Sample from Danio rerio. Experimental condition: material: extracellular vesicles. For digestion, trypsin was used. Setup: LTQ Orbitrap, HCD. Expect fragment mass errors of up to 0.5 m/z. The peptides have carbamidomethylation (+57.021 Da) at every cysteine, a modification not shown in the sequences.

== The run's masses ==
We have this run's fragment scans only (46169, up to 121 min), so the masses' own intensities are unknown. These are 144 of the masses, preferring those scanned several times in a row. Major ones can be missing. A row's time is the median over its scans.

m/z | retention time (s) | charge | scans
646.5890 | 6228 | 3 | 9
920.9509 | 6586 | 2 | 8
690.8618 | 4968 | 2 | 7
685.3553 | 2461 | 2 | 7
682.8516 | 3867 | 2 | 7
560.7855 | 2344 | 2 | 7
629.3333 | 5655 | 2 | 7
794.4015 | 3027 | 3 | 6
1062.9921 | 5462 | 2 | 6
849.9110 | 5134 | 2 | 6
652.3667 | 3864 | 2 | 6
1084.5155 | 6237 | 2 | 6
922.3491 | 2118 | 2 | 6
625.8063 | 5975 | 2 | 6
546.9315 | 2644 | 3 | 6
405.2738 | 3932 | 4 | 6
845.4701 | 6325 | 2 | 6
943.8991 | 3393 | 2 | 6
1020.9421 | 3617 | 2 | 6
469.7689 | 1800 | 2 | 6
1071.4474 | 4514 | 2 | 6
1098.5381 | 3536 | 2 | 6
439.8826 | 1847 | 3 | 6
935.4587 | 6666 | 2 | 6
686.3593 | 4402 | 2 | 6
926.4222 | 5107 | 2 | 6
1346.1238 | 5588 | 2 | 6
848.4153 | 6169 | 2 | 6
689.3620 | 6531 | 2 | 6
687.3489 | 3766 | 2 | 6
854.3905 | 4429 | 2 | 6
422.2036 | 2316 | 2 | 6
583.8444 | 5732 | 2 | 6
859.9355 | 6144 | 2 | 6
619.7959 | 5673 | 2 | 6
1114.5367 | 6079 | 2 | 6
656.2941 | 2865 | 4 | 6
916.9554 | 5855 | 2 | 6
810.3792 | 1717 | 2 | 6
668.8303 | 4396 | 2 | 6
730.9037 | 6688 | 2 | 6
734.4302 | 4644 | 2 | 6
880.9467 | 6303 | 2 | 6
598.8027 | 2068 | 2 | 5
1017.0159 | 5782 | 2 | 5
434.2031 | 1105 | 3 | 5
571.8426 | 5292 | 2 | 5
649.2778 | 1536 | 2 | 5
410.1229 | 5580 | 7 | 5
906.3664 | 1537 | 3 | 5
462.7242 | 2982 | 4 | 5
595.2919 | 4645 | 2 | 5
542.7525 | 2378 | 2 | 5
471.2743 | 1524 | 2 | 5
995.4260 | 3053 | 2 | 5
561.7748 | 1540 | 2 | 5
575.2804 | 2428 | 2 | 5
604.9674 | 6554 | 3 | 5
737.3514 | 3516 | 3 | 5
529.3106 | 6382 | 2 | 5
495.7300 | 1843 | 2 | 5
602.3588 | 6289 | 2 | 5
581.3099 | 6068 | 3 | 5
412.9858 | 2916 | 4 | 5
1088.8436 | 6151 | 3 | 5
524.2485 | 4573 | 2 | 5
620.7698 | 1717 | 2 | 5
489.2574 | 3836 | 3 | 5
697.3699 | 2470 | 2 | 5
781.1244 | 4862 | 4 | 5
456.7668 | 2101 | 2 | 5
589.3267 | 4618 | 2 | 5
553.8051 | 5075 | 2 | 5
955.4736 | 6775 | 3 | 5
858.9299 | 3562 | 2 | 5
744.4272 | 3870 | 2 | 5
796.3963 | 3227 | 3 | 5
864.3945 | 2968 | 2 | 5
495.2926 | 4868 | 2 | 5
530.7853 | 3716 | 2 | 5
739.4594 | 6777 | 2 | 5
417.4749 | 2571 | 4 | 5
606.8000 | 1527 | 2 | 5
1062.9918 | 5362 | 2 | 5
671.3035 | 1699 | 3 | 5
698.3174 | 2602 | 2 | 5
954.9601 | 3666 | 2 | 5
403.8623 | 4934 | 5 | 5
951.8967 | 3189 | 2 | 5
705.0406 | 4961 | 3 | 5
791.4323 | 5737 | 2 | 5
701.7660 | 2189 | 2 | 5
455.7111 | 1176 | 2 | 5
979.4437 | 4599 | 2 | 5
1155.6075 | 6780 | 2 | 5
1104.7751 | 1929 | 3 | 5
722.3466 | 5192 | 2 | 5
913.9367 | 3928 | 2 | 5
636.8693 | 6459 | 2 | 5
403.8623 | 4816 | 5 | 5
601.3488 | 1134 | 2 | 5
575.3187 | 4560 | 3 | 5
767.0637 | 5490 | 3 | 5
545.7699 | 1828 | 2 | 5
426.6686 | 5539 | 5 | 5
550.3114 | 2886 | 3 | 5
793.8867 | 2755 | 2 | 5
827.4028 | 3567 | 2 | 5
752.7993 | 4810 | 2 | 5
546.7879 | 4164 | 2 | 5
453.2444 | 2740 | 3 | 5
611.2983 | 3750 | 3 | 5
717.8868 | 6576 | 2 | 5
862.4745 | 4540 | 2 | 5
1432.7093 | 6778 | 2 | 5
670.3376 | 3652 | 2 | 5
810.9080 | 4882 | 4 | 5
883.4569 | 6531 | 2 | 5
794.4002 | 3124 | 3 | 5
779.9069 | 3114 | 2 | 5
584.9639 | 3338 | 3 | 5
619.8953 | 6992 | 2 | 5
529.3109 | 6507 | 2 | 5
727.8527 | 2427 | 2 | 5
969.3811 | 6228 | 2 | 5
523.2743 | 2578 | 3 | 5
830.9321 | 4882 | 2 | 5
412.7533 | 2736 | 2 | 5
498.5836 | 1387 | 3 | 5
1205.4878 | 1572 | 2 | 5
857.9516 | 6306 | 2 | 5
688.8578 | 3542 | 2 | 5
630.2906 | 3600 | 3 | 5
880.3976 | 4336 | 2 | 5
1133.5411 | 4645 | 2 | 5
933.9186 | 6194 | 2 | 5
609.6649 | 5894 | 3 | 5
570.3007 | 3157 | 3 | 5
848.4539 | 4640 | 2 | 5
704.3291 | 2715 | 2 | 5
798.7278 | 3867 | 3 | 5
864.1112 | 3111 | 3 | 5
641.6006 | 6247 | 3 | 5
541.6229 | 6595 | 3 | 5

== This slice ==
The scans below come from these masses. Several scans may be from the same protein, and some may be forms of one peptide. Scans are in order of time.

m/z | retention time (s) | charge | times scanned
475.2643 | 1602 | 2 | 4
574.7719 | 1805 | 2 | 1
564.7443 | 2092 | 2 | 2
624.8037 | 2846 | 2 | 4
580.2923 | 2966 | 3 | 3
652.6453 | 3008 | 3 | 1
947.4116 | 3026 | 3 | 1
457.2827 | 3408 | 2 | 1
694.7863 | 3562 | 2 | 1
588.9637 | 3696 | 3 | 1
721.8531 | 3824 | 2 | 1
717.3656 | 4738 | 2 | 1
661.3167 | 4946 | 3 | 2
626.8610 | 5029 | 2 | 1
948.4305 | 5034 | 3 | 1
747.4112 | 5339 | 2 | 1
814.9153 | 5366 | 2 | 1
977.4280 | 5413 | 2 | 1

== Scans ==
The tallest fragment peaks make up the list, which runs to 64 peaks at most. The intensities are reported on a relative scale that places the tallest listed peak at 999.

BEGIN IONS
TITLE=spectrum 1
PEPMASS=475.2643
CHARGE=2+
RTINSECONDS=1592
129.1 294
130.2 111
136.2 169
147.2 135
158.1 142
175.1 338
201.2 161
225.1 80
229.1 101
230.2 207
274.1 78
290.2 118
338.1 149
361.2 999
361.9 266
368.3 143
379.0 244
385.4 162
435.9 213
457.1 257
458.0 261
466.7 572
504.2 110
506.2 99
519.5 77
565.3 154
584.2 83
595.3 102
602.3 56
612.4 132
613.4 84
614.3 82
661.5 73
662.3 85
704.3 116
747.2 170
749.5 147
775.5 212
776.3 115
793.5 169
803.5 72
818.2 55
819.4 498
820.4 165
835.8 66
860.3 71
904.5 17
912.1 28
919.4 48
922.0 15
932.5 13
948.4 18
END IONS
Assignment: LDRLNYR
Posterior probability: 60%
Fragment matches:
| m/z | ion |
|---|---|
| 136.2 | Y immonium |
| 158.1 | y1-NH3 |
| 175.1 | y1 |
| 201.2 | a2 |
| 229.1 | b2 |
| 338.1 | y2 |
| 361.2 | y5++ |
| 368.3 | b3-NH3 |
| 466.7 | prec-H2O++ |
| 565.3 | y4 |
| 595.3 | b5-NH3 |
| 612.4 | b5 |
| 775.5 | b6 |
| 776.3 | b6 13C |
| 819.4 | y6-NH3 |
| 820.4 | y6-NH3 13C |

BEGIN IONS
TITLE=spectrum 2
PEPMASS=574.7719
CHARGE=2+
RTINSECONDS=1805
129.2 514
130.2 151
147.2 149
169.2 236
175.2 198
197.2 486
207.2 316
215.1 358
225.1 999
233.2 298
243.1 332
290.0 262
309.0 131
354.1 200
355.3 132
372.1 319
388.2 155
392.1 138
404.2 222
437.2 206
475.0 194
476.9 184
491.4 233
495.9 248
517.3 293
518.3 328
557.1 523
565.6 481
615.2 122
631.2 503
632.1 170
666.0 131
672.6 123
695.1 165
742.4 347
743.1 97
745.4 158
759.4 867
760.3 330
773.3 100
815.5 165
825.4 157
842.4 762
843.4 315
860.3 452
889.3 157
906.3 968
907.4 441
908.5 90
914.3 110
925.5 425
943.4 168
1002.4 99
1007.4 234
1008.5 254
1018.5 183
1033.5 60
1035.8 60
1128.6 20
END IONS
Assignment: (+27.99)-ITM(+15.99)QNLNDR
Posterior probability: 30%
Not ruled out: IT(+27.99)M(+15.99)QNLNDR, 30%; LT(+27.99)M(+15.99)QNLNDR, 30%
Fragment matches (best match):
| m/z | ion |
|---|---|
| 175.2 | y1 |
| 215.1 | a2 |
| 225.1 | b2-H2O |
| 243.1 | b2 |
| 290.0 | y2 |
| 372.1 | b3-H2O |
| 404.2 | y3 |
| 517.3 | y4 |
| 518.3 | b4 |
| 565.6 | prec-H2O++ |
| 615.2 | b5-NH3 |
| 631.2 | y5 |
| 632.1 | y5 13C |
| 745.4 | b6 |
| 759.4 | y6 |
| 760.3 | y6 13C |
| 842.4 | b7-NH3 |
| 843.4 | b7-NH3 13C |
| 906.3 | y7 |
| 907.4 | y7 13C |
| 1007.4 | y8 |

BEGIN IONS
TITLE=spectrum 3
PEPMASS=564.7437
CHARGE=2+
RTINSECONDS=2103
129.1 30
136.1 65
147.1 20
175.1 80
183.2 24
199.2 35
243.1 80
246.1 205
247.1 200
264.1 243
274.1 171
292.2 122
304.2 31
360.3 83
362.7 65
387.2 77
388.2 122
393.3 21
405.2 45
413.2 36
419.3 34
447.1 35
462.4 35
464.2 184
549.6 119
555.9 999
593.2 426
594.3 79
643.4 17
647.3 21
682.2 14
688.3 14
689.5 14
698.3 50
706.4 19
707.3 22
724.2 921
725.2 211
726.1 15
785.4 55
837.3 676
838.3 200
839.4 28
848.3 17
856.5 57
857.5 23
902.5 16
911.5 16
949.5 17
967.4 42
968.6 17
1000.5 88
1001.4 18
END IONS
Assignment: QYIMECER
Posterior probability: 99%
Protein: Crystallin, beta A1, like 1 (cryba1l1, A0A8M1N5I8)
Fragment matches:
| m/z | ion |
|---|---|
| 136.1 | Y immonium |
| 175.1 | y1 |
| 264.1 | a2 |
| 274.1 | b2-H2O |
| 292.2 | b2 |
| 304.2 | y2 |
| 362.7 | y5++ |
| 387.2 | b3-H2O |
| 388.2 | b3-NH3 |
| 405.2 | b3 |
| 419.3 | y6++ |
| 447.1 | y3-NH3 |
| 464.2 | y3 |
| 555.9 | prec-H2O++ |
| 593.2 | y4 |
| 594.3 | y4 13C |
| 647.3 | b5-H2O |
| 707.3 | y5-NH3 |
| 724.2 | y5 |
| 725.2 | y5 13C |
| 837.3 | y6 |
| 838.3 | y6 13C |
| 1000.5 | y7 |
| 1001.4 | y7 13C |

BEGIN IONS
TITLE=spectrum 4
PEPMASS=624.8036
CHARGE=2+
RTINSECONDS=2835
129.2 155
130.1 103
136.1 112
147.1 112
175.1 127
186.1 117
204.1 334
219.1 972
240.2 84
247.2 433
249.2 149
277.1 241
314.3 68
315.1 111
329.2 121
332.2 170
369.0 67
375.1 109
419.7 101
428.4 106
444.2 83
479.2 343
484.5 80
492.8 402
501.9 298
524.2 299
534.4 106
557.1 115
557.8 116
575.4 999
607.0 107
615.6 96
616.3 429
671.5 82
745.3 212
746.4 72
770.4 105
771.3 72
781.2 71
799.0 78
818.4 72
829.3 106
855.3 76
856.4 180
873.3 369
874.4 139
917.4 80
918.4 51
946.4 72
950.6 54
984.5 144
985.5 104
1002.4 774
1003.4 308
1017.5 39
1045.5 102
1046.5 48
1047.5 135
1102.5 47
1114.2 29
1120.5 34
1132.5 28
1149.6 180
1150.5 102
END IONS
Assignment: VFEQEHFQGK
Posterior probability: 99%
Protein: Crystallin, beta A1, like 1 (cryba1l1, A0A8M1N5I8)
Fragment matches:
| m/z | ion |
|---|---|
| 147.1 | y1 |
| 186.1 | y2-H2O |
| 204.1 | y2 |
| 219.1 | a2 |
| 247.2 | b2 |
| 314.3 | y3-H2O |
| 315.1 | y3-NH3 |
| 332.2 | y3 |
| 428.4 | y7-H2O++ |
| 479.2 | y4 |
| 492.8 | y8-H2O++ |
| 501.9 | y8++ |
| 575.4 | y9++ |
| 615.6 | prec-H2O++ |
| 616.3 | y5 |
| 745.3 | y6 |
| 746.4 | y6 13C |
| 770.4 | b6 |
| 855.3 | y7-H2O |
| 856.4 | y7-NH3 |
| 873.3 | y7 |
| 874.4 | y7 13C |
| 917.4 | b7 |
| 918.4 | b7 13C |
| 984.5 | y8-H2O |
| 985.5 | y8-H2O 13C |
| 1002.4 | y8 |
| 1003.4 | y8 13C |
| 1017.5 | a8 |
| 1045.5 | b8 |
| 1046.5 | b8 13C |
| 1102.5 | b9 |
| 1132.5 | y9-NH3 |
| 1149.6 | y9 |
| 1150.5 | y9 13C |

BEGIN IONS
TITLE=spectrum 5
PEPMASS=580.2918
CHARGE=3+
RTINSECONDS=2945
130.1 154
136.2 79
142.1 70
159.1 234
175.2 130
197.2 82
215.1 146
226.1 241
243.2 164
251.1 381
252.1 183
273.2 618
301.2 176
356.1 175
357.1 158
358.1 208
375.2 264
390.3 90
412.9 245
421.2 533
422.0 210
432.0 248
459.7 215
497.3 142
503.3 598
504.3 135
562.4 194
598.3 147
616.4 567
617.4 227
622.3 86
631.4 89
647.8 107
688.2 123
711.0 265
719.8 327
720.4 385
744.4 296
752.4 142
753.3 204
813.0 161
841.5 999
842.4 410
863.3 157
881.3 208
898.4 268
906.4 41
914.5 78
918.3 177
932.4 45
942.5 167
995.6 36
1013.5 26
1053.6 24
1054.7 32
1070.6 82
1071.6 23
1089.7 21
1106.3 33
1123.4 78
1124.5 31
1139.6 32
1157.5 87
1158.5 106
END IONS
Assignment: NWGSHSQTPQIQSIR
Posterior probability: 99%
Protein: Crystallin, beta A1, like 1 (cryba1l1, A0A8M1N5I8)
Fragment matches:
| m/z | ion |
|---|---|
| 159.1 | W immonium |
| 175.2 | y1 |
| 273.2 | a2 |
| 301.2 | b2 |
| 358.1 | b3 |
| 375.2 | y3 |
| 390.3 | b7-H2O++ |
| 421.2 | y7++ |
| 503.3 | y4 |
| 504.3 | y4 13C |
| 562.4 | b10++ |
| 616.4 | y5 |
| 617.4 | y5 13C |
| 647.8 | y11++ |
| 711.0 | y13-H2O++ |
| 719.8 | y13++ |
| 744.4 | y6 |
| 813.0 | y14++ |
| 841.5 | y7 |
| 842.4 | y7 13C |
| 881.3 | b8-NH3 |
| 898.4 | b8 |
| 942.5 | y8 |
| 995.6 | b9 |
| 1053.6 | y9-NH3 |
| 1070.6 | y9 |
| 1071.6 | y9 13C |
| 1123.4 | b10 |
| 1124.5 | b10 13C |
| 1139.6 | y10-H2O |
| 1157.5 | y10 |

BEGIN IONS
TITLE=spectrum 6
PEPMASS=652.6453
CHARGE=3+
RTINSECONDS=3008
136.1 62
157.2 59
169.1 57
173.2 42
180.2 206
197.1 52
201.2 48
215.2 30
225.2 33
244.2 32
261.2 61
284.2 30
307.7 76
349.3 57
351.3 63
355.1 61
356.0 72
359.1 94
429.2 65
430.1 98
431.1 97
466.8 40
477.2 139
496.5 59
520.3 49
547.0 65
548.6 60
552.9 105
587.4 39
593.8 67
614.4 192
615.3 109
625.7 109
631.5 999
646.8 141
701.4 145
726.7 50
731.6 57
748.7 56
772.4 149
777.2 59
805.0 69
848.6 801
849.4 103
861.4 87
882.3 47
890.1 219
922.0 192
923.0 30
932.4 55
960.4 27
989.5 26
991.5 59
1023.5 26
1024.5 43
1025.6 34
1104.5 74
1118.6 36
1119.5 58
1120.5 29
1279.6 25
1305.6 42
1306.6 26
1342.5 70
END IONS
Assignment: LM(+15.99)SFRPIYCASHQSSR
Posterior probability: 99%
Protein: Crystallin, beta A1, like 1 (cryba1l1, A0A8M1N5I8)
Fragment matches:
| m/z | ion |
|---|---|
| 136.1 | Y immonium |
| 157.2 | y1-H2O |
| 261.2 | b2 |
| 307.7 | y5++ |
| 349.3 | y3 |
| 351.3 | y6++ |
| 466.8 | y8++ |
| 477.2 | y4 |
| 614.4 | y5 |
| 646.8 | prec-H2O+++ |
| 701.4 | y6 |
| 772.4 | y7 |
| 848.6 | y14++ |
| 861.4 | b7 |
| 922.0 | y15++ |
| 932.4 | y8 |
| 1024.5 | b8 |
| 1025.6 | b8 13C |
| 1305.6 | y11 |
| 1306.6 | y11 13C |
| 1342.5 | b11 |

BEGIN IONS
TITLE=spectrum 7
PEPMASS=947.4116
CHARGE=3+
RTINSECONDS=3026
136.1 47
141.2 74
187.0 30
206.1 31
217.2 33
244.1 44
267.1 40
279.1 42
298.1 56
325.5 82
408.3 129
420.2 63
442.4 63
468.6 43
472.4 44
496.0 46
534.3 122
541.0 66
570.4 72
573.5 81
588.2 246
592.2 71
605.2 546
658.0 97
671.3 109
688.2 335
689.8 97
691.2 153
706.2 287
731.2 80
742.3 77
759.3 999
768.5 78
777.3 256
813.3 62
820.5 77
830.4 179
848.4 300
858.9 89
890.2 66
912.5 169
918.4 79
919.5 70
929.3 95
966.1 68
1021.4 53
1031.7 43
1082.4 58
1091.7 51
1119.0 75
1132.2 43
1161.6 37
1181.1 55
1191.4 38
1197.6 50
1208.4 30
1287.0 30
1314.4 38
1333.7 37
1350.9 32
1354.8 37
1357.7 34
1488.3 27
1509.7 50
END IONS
Assignment: unidentified

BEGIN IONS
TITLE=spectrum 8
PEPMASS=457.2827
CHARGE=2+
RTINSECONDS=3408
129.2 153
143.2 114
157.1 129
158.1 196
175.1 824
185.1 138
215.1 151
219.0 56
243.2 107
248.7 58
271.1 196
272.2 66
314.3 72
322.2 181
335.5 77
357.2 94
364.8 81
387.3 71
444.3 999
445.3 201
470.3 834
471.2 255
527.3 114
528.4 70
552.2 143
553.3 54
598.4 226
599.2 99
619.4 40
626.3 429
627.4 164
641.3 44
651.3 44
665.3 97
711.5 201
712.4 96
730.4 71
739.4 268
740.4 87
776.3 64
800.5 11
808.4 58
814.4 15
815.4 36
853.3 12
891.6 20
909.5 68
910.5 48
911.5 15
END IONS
Assignment: (+42.01)-DAKLRIR
Posterior probability: 40%
Not ruled out: LENLLRR, 10%; QVLERLR, 10%
Protein: Keratin 4 (krt4, F1QK60) (or a close relative), if the peptide is right
Fragment matches (best match):
| m/z | ion |
|---|---|
| 157.1 | y1-H2O |
| 158.1 | b1 |
| 175.1 | y1 |
| 271.1 | y2-NH3 |
| 357.2 | b3 |
| 444.3 | y3 |
| 445.3 | y3 13C |
| 470.3 | b4 |
| 471.2 | b4 13C |
| 598.4 | a5 |
| 626.3 | b5 |
| 627.4 | b5 13C |
| 711.5 | a6 |
| 739.4 | b6 |
| 740.4 | b6 13C |

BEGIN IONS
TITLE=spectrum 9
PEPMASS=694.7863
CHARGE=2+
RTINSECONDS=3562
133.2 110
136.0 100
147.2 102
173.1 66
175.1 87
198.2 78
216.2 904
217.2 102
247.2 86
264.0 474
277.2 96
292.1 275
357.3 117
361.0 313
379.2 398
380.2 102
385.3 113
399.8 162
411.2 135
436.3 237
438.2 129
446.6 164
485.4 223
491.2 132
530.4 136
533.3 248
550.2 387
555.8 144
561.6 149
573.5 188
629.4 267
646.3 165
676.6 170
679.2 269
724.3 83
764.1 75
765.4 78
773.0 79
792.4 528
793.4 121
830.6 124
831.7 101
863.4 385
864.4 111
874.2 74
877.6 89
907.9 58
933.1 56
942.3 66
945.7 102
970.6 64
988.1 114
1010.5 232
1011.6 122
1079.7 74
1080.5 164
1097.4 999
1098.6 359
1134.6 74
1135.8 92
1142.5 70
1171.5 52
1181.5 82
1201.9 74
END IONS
Assignment: CMSFALENCEK
Posterior probability: 99%
Protein: Hedgehog acyltransferase like, a isoform X1 (hhatla, A0AC58GJZ3)
Fragment matches:
| m/z | ion |
|---|---|
| 133.2 | a1 |
| 147.2 | y1 |
| 264.0 | a2 |
| 292.1 | b2 |
| 361.0 | b3-H2O |
| 379.2 | b3 |
| 380.2 | b3 13C |
| 436.3 | y3 |
| 550.2 | y4 |
| 679.2 | y5 |
| 792.4 | y6 |
| 793.4 | y6 13C |
| 863.4 | y7 |
| 864.4 | y7 13C |
| 1010.5 | y8 |
| 1011.6 | y8 13C |
| 1080.5 | y9-NH3 |
| 1097.4 | y9 |
| 1098.6 | y9 13C |

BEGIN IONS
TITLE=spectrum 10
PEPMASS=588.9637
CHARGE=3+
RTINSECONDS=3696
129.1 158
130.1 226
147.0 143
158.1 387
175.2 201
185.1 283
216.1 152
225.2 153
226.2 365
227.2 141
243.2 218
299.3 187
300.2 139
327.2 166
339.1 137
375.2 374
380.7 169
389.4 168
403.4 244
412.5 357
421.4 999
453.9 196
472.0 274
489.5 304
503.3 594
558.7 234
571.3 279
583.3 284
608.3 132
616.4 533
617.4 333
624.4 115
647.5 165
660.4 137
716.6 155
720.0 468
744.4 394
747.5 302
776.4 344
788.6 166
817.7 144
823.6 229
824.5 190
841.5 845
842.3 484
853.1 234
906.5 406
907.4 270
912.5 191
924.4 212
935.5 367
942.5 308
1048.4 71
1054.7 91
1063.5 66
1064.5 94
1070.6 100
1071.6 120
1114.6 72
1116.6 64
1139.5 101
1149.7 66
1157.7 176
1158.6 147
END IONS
Against scan 5, the neutral mass is about 26.02 Da heavier. Shared peaks include that scan's y5, y6, y7, y7++, y8, y9, y10 and y13++. Moved by the same mass: scan 5's b2 to 327.2, b8 to 924.4, b10 to 1149.7.
Assignment: (+26.02)-NWGSHSQTPQIQSIR
Posterior probability: 70%
Protein: Crystallin, beta A1, like 1 (cryba1l1, A0A8M1N5I8), if the peptide is right
Fragment matches:
| m/z | ion |
|---|---|
| 158.1 | y1-NH3 |
| 175.2 | y1 |
| 327.2 | b2 |
| 375.2 | y3 |
| 412.5 | b7++ |
| 421.4 | y7++ |
| 453.9 | b8-H2O++ |
| 472.0 | y8++ |
| 503.3 | y4 |
| 583.3 | prec-H2O+++ |
| 608.3 | b5 |
| 616.4 | y5 |
| 720.0 | y13++ |
| 744.4 | y6 |
| 841.5 | y7 |
| 842.3 | y7 13C |
| 924.4 | b8 |
| 942.5 | y8 |
| 1070.6 | y9 |
| 1149.7 | b10 |
| 1157.7 | y10 |
| 1158.6 | y10 13C |

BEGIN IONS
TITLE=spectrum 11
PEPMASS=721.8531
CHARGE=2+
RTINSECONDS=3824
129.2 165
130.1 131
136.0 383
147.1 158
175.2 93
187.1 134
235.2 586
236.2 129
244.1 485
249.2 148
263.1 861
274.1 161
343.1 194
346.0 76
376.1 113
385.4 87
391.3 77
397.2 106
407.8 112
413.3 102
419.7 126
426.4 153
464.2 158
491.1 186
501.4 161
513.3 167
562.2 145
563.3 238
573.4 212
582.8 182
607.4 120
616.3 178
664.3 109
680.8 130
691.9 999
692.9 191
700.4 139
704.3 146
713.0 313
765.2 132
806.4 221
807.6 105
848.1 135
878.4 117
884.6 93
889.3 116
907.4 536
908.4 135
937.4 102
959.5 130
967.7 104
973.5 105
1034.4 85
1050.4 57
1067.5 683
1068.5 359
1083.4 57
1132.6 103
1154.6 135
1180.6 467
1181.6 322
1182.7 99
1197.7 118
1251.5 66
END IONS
Assignment: VYLCTGADGYVPK
Posterior probability: 99%
Protein: FRAS1-related extracellular matrix protein 2a isoform X1 (frem2a, A0ACD6B5C5)
Fragment matches:
| m/z | ion |
|---|---|
| 129.2 | y1-H2O |
| 136.0 | Y immonium |
| 147.1 | y1 |
| 235.2 | a2 |
| 244.1 | y2 |
| 263.1 | b2 |
| 343.1 | y3 |
| 376.1 | b3 |
| 563.3 | y5 |
| 713.0 | prec-H2O++ |
| 765.2 | b7 |
| 806.4 | y8 |
| 907.4 | y9 |
| 908.4 | y9 13C |
| 937.4 | b9 |
| 1050.4 | y10-NH3 |
| 1067.5 | y10 |
| 1068.5 | y10 13C |
| 1083.4 | b10-NH3 |
| 1180.6 | y11 |
| 1181.6 | y11 13C |

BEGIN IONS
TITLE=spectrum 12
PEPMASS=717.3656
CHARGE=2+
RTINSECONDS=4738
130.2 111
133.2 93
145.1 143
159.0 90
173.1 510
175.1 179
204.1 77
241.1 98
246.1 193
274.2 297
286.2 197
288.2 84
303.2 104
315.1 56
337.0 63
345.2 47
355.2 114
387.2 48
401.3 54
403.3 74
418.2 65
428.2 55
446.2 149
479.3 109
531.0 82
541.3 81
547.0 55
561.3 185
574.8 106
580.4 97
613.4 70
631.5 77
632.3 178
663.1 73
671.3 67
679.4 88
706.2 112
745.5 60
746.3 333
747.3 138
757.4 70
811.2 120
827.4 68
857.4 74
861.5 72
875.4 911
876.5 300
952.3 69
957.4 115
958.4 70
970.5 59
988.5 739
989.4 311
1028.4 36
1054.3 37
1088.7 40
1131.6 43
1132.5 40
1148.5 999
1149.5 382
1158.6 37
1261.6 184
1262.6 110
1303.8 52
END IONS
Assignment: TALCIENACLIR
Posterior probability: 99%
Protein: Periostin (postnb, A0A0R4IS83)
Fragment matches:
| m/z | ion |
|---|---|
| 145.1 | a2 |
| 173.1 | b2 |
| 175.1 | y1 |
| 286.2 | b3 |
| 288.2 | y2 |
| 401.3 | y3 |
| 418.2 | a4 |
| 428.2 | b4-H2O |
| 446.2 | b4 |
| 541.3 | b5-H2O |
| 561.3 | y4 |
| 574.8 | y9++ |
| 631.5 | y10++ |
| 632.3 | y5 |
| 671.3 | b6-NH3 |
| 746.3 | y6 |
| 747.3 | y6 13C |
| 857.4 | y7-H2O |
| 875.4 | y7 |
| 876.5 | y7 13C |
| 970.5 | y8-H2O |
| 988.5 | y8 |
| 989.4 | y8 13C |
| 1131.6 | y9-NH3 |
| 1148.5 | y9 |
| 1149.5 | y9 13C |
| 1261.6 | y10 |
| 1262.6 | y10 13C |

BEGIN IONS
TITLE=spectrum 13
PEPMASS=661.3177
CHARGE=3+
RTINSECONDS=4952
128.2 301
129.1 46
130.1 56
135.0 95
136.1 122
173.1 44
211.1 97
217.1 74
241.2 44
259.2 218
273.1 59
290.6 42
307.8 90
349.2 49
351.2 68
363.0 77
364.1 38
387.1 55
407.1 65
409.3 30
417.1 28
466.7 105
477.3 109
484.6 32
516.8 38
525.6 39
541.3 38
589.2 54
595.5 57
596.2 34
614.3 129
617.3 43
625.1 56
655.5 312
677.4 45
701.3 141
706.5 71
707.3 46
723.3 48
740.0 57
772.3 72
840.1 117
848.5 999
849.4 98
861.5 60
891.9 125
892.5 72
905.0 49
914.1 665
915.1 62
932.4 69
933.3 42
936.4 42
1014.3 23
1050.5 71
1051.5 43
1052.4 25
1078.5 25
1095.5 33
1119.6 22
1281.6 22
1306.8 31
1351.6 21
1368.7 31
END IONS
Against scan 6, the neutral mass is about 26.02 Da heavier. Shared peaks include that scan's y5, y5++, y6, y6++, y7, y8, y8++ and y14++. Shifted by that mass: scan 6's b8 to 1050.5, b11 to 1368.7.
Assignment: (+42.01)-LMSFRPIYCASHQSSR
Posterior probability: 85%
Protein: Crystallin, beta A1, like 1 (cryba1l1, A0A8M1N5I8)
Fragment matches:
| m/z | ion |
|---|---|
| 128.2 | a1 |
| 136.1 | Y immonium |
| 259.2 | a2 |
| 307.8 | y5++ |
| 349.2 | y3 |
| 351.2 | y6++ |
| 466.7 | y8++ |
| 477.3 | y4 |
| 614.3 | y5 |
| 655.5 | prec-H2O+++ |
| 677.4 | b5 |
| 701.3 | y6 |
| 772.3 | y7 |
| 848.5 | y14++ |
| 914.1 | y15++ |
| 932.4 | y8 |
| 933.3 | y8 13C |
| 1050.5 | b8 |
| 1051.5 | b8 13C |
| 1095.5 | y9 |
| 1281.6 | b10 |
| 1351.6 | b11-NH3 |
| 1368.7 | b11 |

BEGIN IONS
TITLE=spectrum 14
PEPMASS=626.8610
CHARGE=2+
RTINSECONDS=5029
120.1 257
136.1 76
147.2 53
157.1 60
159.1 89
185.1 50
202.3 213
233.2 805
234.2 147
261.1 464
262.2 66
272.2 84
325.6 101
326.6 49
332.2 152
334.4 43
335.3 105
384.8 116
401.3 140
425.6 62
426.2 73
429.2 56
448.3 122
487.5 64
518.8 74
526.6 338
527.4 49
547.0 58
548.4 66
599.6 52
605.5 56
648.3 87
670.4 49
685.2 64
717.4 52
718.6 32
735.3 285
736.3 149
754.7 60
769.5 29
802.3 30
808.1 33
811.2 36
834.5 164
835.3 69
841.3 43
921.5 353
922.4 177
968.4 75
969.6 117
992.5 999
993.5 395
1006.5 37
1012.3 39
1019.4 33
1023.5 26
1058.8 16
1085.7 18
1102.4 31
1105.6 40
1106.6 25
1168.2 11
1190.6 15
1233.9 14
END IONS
Assignment: not identified

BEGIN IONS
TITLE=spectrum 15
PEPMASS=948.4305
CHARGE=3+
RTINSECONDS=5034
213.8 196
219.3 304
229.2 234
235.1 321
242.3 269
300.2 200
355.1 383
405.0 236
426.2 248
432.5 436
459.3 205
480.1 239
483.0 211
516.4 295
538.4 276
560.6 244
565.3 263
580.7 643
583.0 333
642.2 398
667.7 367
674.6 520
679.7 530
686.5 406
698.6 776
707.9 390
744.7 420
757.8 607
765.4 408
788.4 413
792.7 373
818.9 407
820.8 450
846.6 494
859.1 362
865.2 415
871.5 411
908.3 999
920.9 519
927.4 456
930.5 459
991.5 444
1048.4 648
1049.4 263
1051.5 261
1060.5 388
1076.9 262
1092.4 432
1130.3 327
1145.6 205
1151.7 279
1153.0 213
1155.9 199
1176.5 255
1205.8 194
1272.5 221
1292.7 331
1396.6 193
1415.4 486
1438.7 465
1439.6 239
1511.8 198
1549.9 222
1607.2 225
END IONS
Assignment: unassigned

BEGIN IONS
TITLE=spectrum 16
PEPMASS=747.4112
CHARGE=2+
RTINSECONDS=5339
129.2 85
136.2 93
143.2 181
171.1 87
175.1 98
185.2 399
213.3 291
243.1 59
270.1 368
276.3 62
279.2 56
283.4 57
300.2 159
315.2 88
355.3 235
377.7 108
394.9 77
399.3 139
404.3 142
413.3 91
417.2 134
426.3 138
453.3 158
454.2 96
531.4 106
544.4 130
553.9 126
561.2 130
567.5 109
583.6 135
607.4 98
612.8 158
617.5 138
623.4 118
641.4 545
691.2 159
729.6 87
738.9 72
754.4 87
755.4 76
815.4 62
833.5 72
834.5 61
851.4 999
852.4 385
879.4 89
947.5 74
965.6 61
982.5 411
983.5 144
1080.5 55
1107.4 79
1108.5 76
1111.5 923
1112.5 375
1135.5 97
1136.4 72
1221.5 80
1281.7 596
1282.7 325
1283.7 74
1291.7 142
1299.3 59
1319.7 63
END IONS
Assignment: LVGIEMPHSLLER
Posterior probability: 99%
Protein: Sarcalumenin (srl, A0AUR2)
Fragment matches:
| m/z | ion |
|---|---|
| 175.1 | y1 |
| 185.2 | a2 |
| 213.3 | b2 |
| 270.1 | b3 |
| 355.3 | a4 |
| 377.7 | y6++ |
| 399.3 | y3-H2O |
| 417.2 | y3 |
| 426.3 | y7++ |
| 612.8 | y10++ |
| 617.5 | y5 |
| 641.4 | y11++ |
| 691.2 | y12++ |
| 754.4 | y6 |
| 833.5 | y7-H2O |
| 851.4 | y7 |
| 852.4 | y7 13C |
| 947.5 | b9-NH3 |
| 965.6 | y8-NH3 |
| 982.5 | y8 |
| 983.5 | y8 13C |
| 1111.5 | y9 |
| 1112.5 | y9 13C |
| 1281.7 | y11 |
| 1282.7 | y11 13C |
| 1319.7 | b12 |

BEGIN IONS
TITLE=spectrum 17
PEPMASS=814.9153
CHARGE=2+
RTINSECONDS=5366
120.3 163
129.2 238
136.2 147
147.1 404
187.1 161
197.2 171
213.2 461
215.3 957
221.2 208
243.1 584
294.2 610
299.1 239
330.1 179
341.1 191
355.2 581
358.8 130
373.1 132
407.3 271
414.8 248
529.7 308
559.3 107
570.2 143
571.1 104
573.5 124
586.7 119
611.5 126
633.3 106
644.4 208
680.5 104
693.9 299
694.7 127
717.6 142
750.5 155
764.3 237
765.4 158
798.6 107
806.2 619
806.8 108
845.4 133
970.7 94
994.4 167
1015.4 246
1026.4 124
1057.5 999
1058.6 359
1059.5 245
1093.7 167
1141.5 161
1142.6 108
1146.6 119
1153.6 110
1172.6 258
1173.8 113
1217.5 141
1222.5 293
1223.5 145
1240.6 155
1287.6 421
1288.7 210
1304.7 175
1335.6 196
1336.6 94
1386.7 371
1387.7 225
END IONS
Assignment: EIVDDPDKFYIFK
Posterior probability: 99%
Protein: Sarcalumenin (srl, A0AUR2)
Fragment matches:
| m/z | ion |
|---|---|
| 147.1 | y1 |
| 215.3 | a2 |
| 243.1 | b2 |
| 294.2 | y2 |
| 407.3 | y3 |
| 529.7 | y8++ |
| 570.2 | y4 |
| 586.7 | y9++ |
| 644.4 | y10++ |
| 693.9 | y11++ |
| 750.5 | y12++ |
| 806.2 | prec-H2O++ |
| 845.4 | y6 |
| 1057.5 | y8 |
| 1058.6 | y8 13C |
| 1172.6 | y9 |
| 1222.5 | b10 |
| 1223.5 | b10 13C |
| 1287.6 | y10 |
| 1288.7 | y10 13C |
| 1335.6 | b11 |
| 1336.6 | b11 13C |
| 1386.7 | y11 |
| 1387.7 | y11 13C |

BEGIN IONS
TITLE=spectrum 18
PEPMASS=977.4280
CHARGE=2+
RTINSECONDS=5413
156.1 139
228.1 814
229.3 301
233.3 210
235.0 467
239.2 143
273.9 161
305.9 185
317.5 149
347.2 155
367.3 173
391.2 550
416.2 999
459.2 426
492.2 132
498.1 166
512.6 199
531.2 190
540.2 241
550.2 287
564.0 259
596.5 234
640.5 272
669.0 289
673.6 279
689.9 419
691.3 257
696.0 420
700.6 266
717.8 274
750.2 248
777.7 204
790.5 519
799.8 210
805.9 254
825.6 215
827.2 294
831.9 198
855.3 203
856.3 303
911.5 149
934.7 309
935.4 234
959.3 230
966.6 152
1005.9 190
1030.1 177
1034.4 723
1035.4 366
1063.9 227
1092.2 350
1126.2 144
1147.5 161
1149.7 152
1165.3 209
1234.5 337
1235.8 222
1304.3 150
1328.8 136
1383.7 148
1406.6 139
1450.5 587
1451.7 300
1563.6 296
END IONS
Assignment: INYITDSLVEDCDPHY
Posterior probability: 99%
Protein: Glycerophosphodiester phosphodiesterase 1 (gde1, Q7ZUV3)
Fragment matches:
| m/z | ion |
|---|---|
| 228.1 | b2 |
| 391.2 | b3 |
| 416.2 | y3 |
| 531.2 | y4 |
| 691.3 | y5 |
| 935.4 | y7 |
| 1034.4 | y8 |
| 1035.4 | y8 13C |
| 1147.5 | y9 |
| 1234.5 | y10 |
| 1406.6 | b12-NH3 |
| 1450.5 | y12 |
| 1451.7 | y12 13C |
| 1563.6 | y13 |

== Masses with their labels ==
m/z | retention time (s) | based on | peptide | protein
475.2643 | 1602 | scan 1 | LDRLNYR (uncertain) | -
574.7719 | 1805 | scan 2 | (+27.99)-ITM(+15.99)QNLNDR (site uncertain) | -
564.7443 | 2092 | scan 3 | QYIMECER | cryba1l1
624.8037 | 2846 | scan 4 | VFEQEHFQGK | cryba1l1
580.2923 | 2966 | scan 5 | NWGSHSQTPQIQSIR | cryba1l1
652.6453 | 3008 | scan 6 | LM(+15.99)SFRPIYCASHQSSR | cryba1l1
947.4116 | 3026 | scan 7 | not assigned | -
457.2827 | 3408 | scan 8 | (+42.01)-DAKLRIR (only a guess) | krt4 (or a close relative), if the peptide is right
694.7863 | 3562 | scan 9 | CMSFALENCEK | hhatla
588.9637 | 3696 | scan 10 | (+26.02)-NWGSHSQTPQIQSIR (uncertain) | cryba1l1, if the peptide is right
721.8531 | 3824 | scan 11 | VYLCTGADGYVPK | frem2a
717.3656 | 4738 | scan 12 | TALCIENACLIR | postnb
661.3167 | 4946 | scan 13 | (+42.01)-LMSFRPIYCASHQSSR | cryba1l1
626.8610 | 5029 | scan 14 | not assigned | -
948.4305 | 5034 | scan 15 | not assigned | -
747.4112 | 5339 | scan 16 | LVGIEMPHSLLER | srl
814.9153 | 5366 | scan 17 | EIVDDPDKFYIFK | srl
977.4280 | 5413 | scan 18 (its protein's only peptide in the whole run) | INYITDSLVEDCDPHY | gde1 (rests on one peptide)

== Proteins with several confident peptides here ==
- Scans 3, 4, 5, 6 and 13: 4 peptides of Crystallin, beta A1, like 1 (cryba1l1, A0A8M1N5I8). These scans cover residues 28-37, 103-118, 173-180 and 190-204 of its 208 residues. Scan 10 may belong here too.
- Scans 16 and 17: 2 peptides of Sarcalumenin (srl, A0AUR2). These scans cover residues 182-194 and 379-391 of its 482 residues.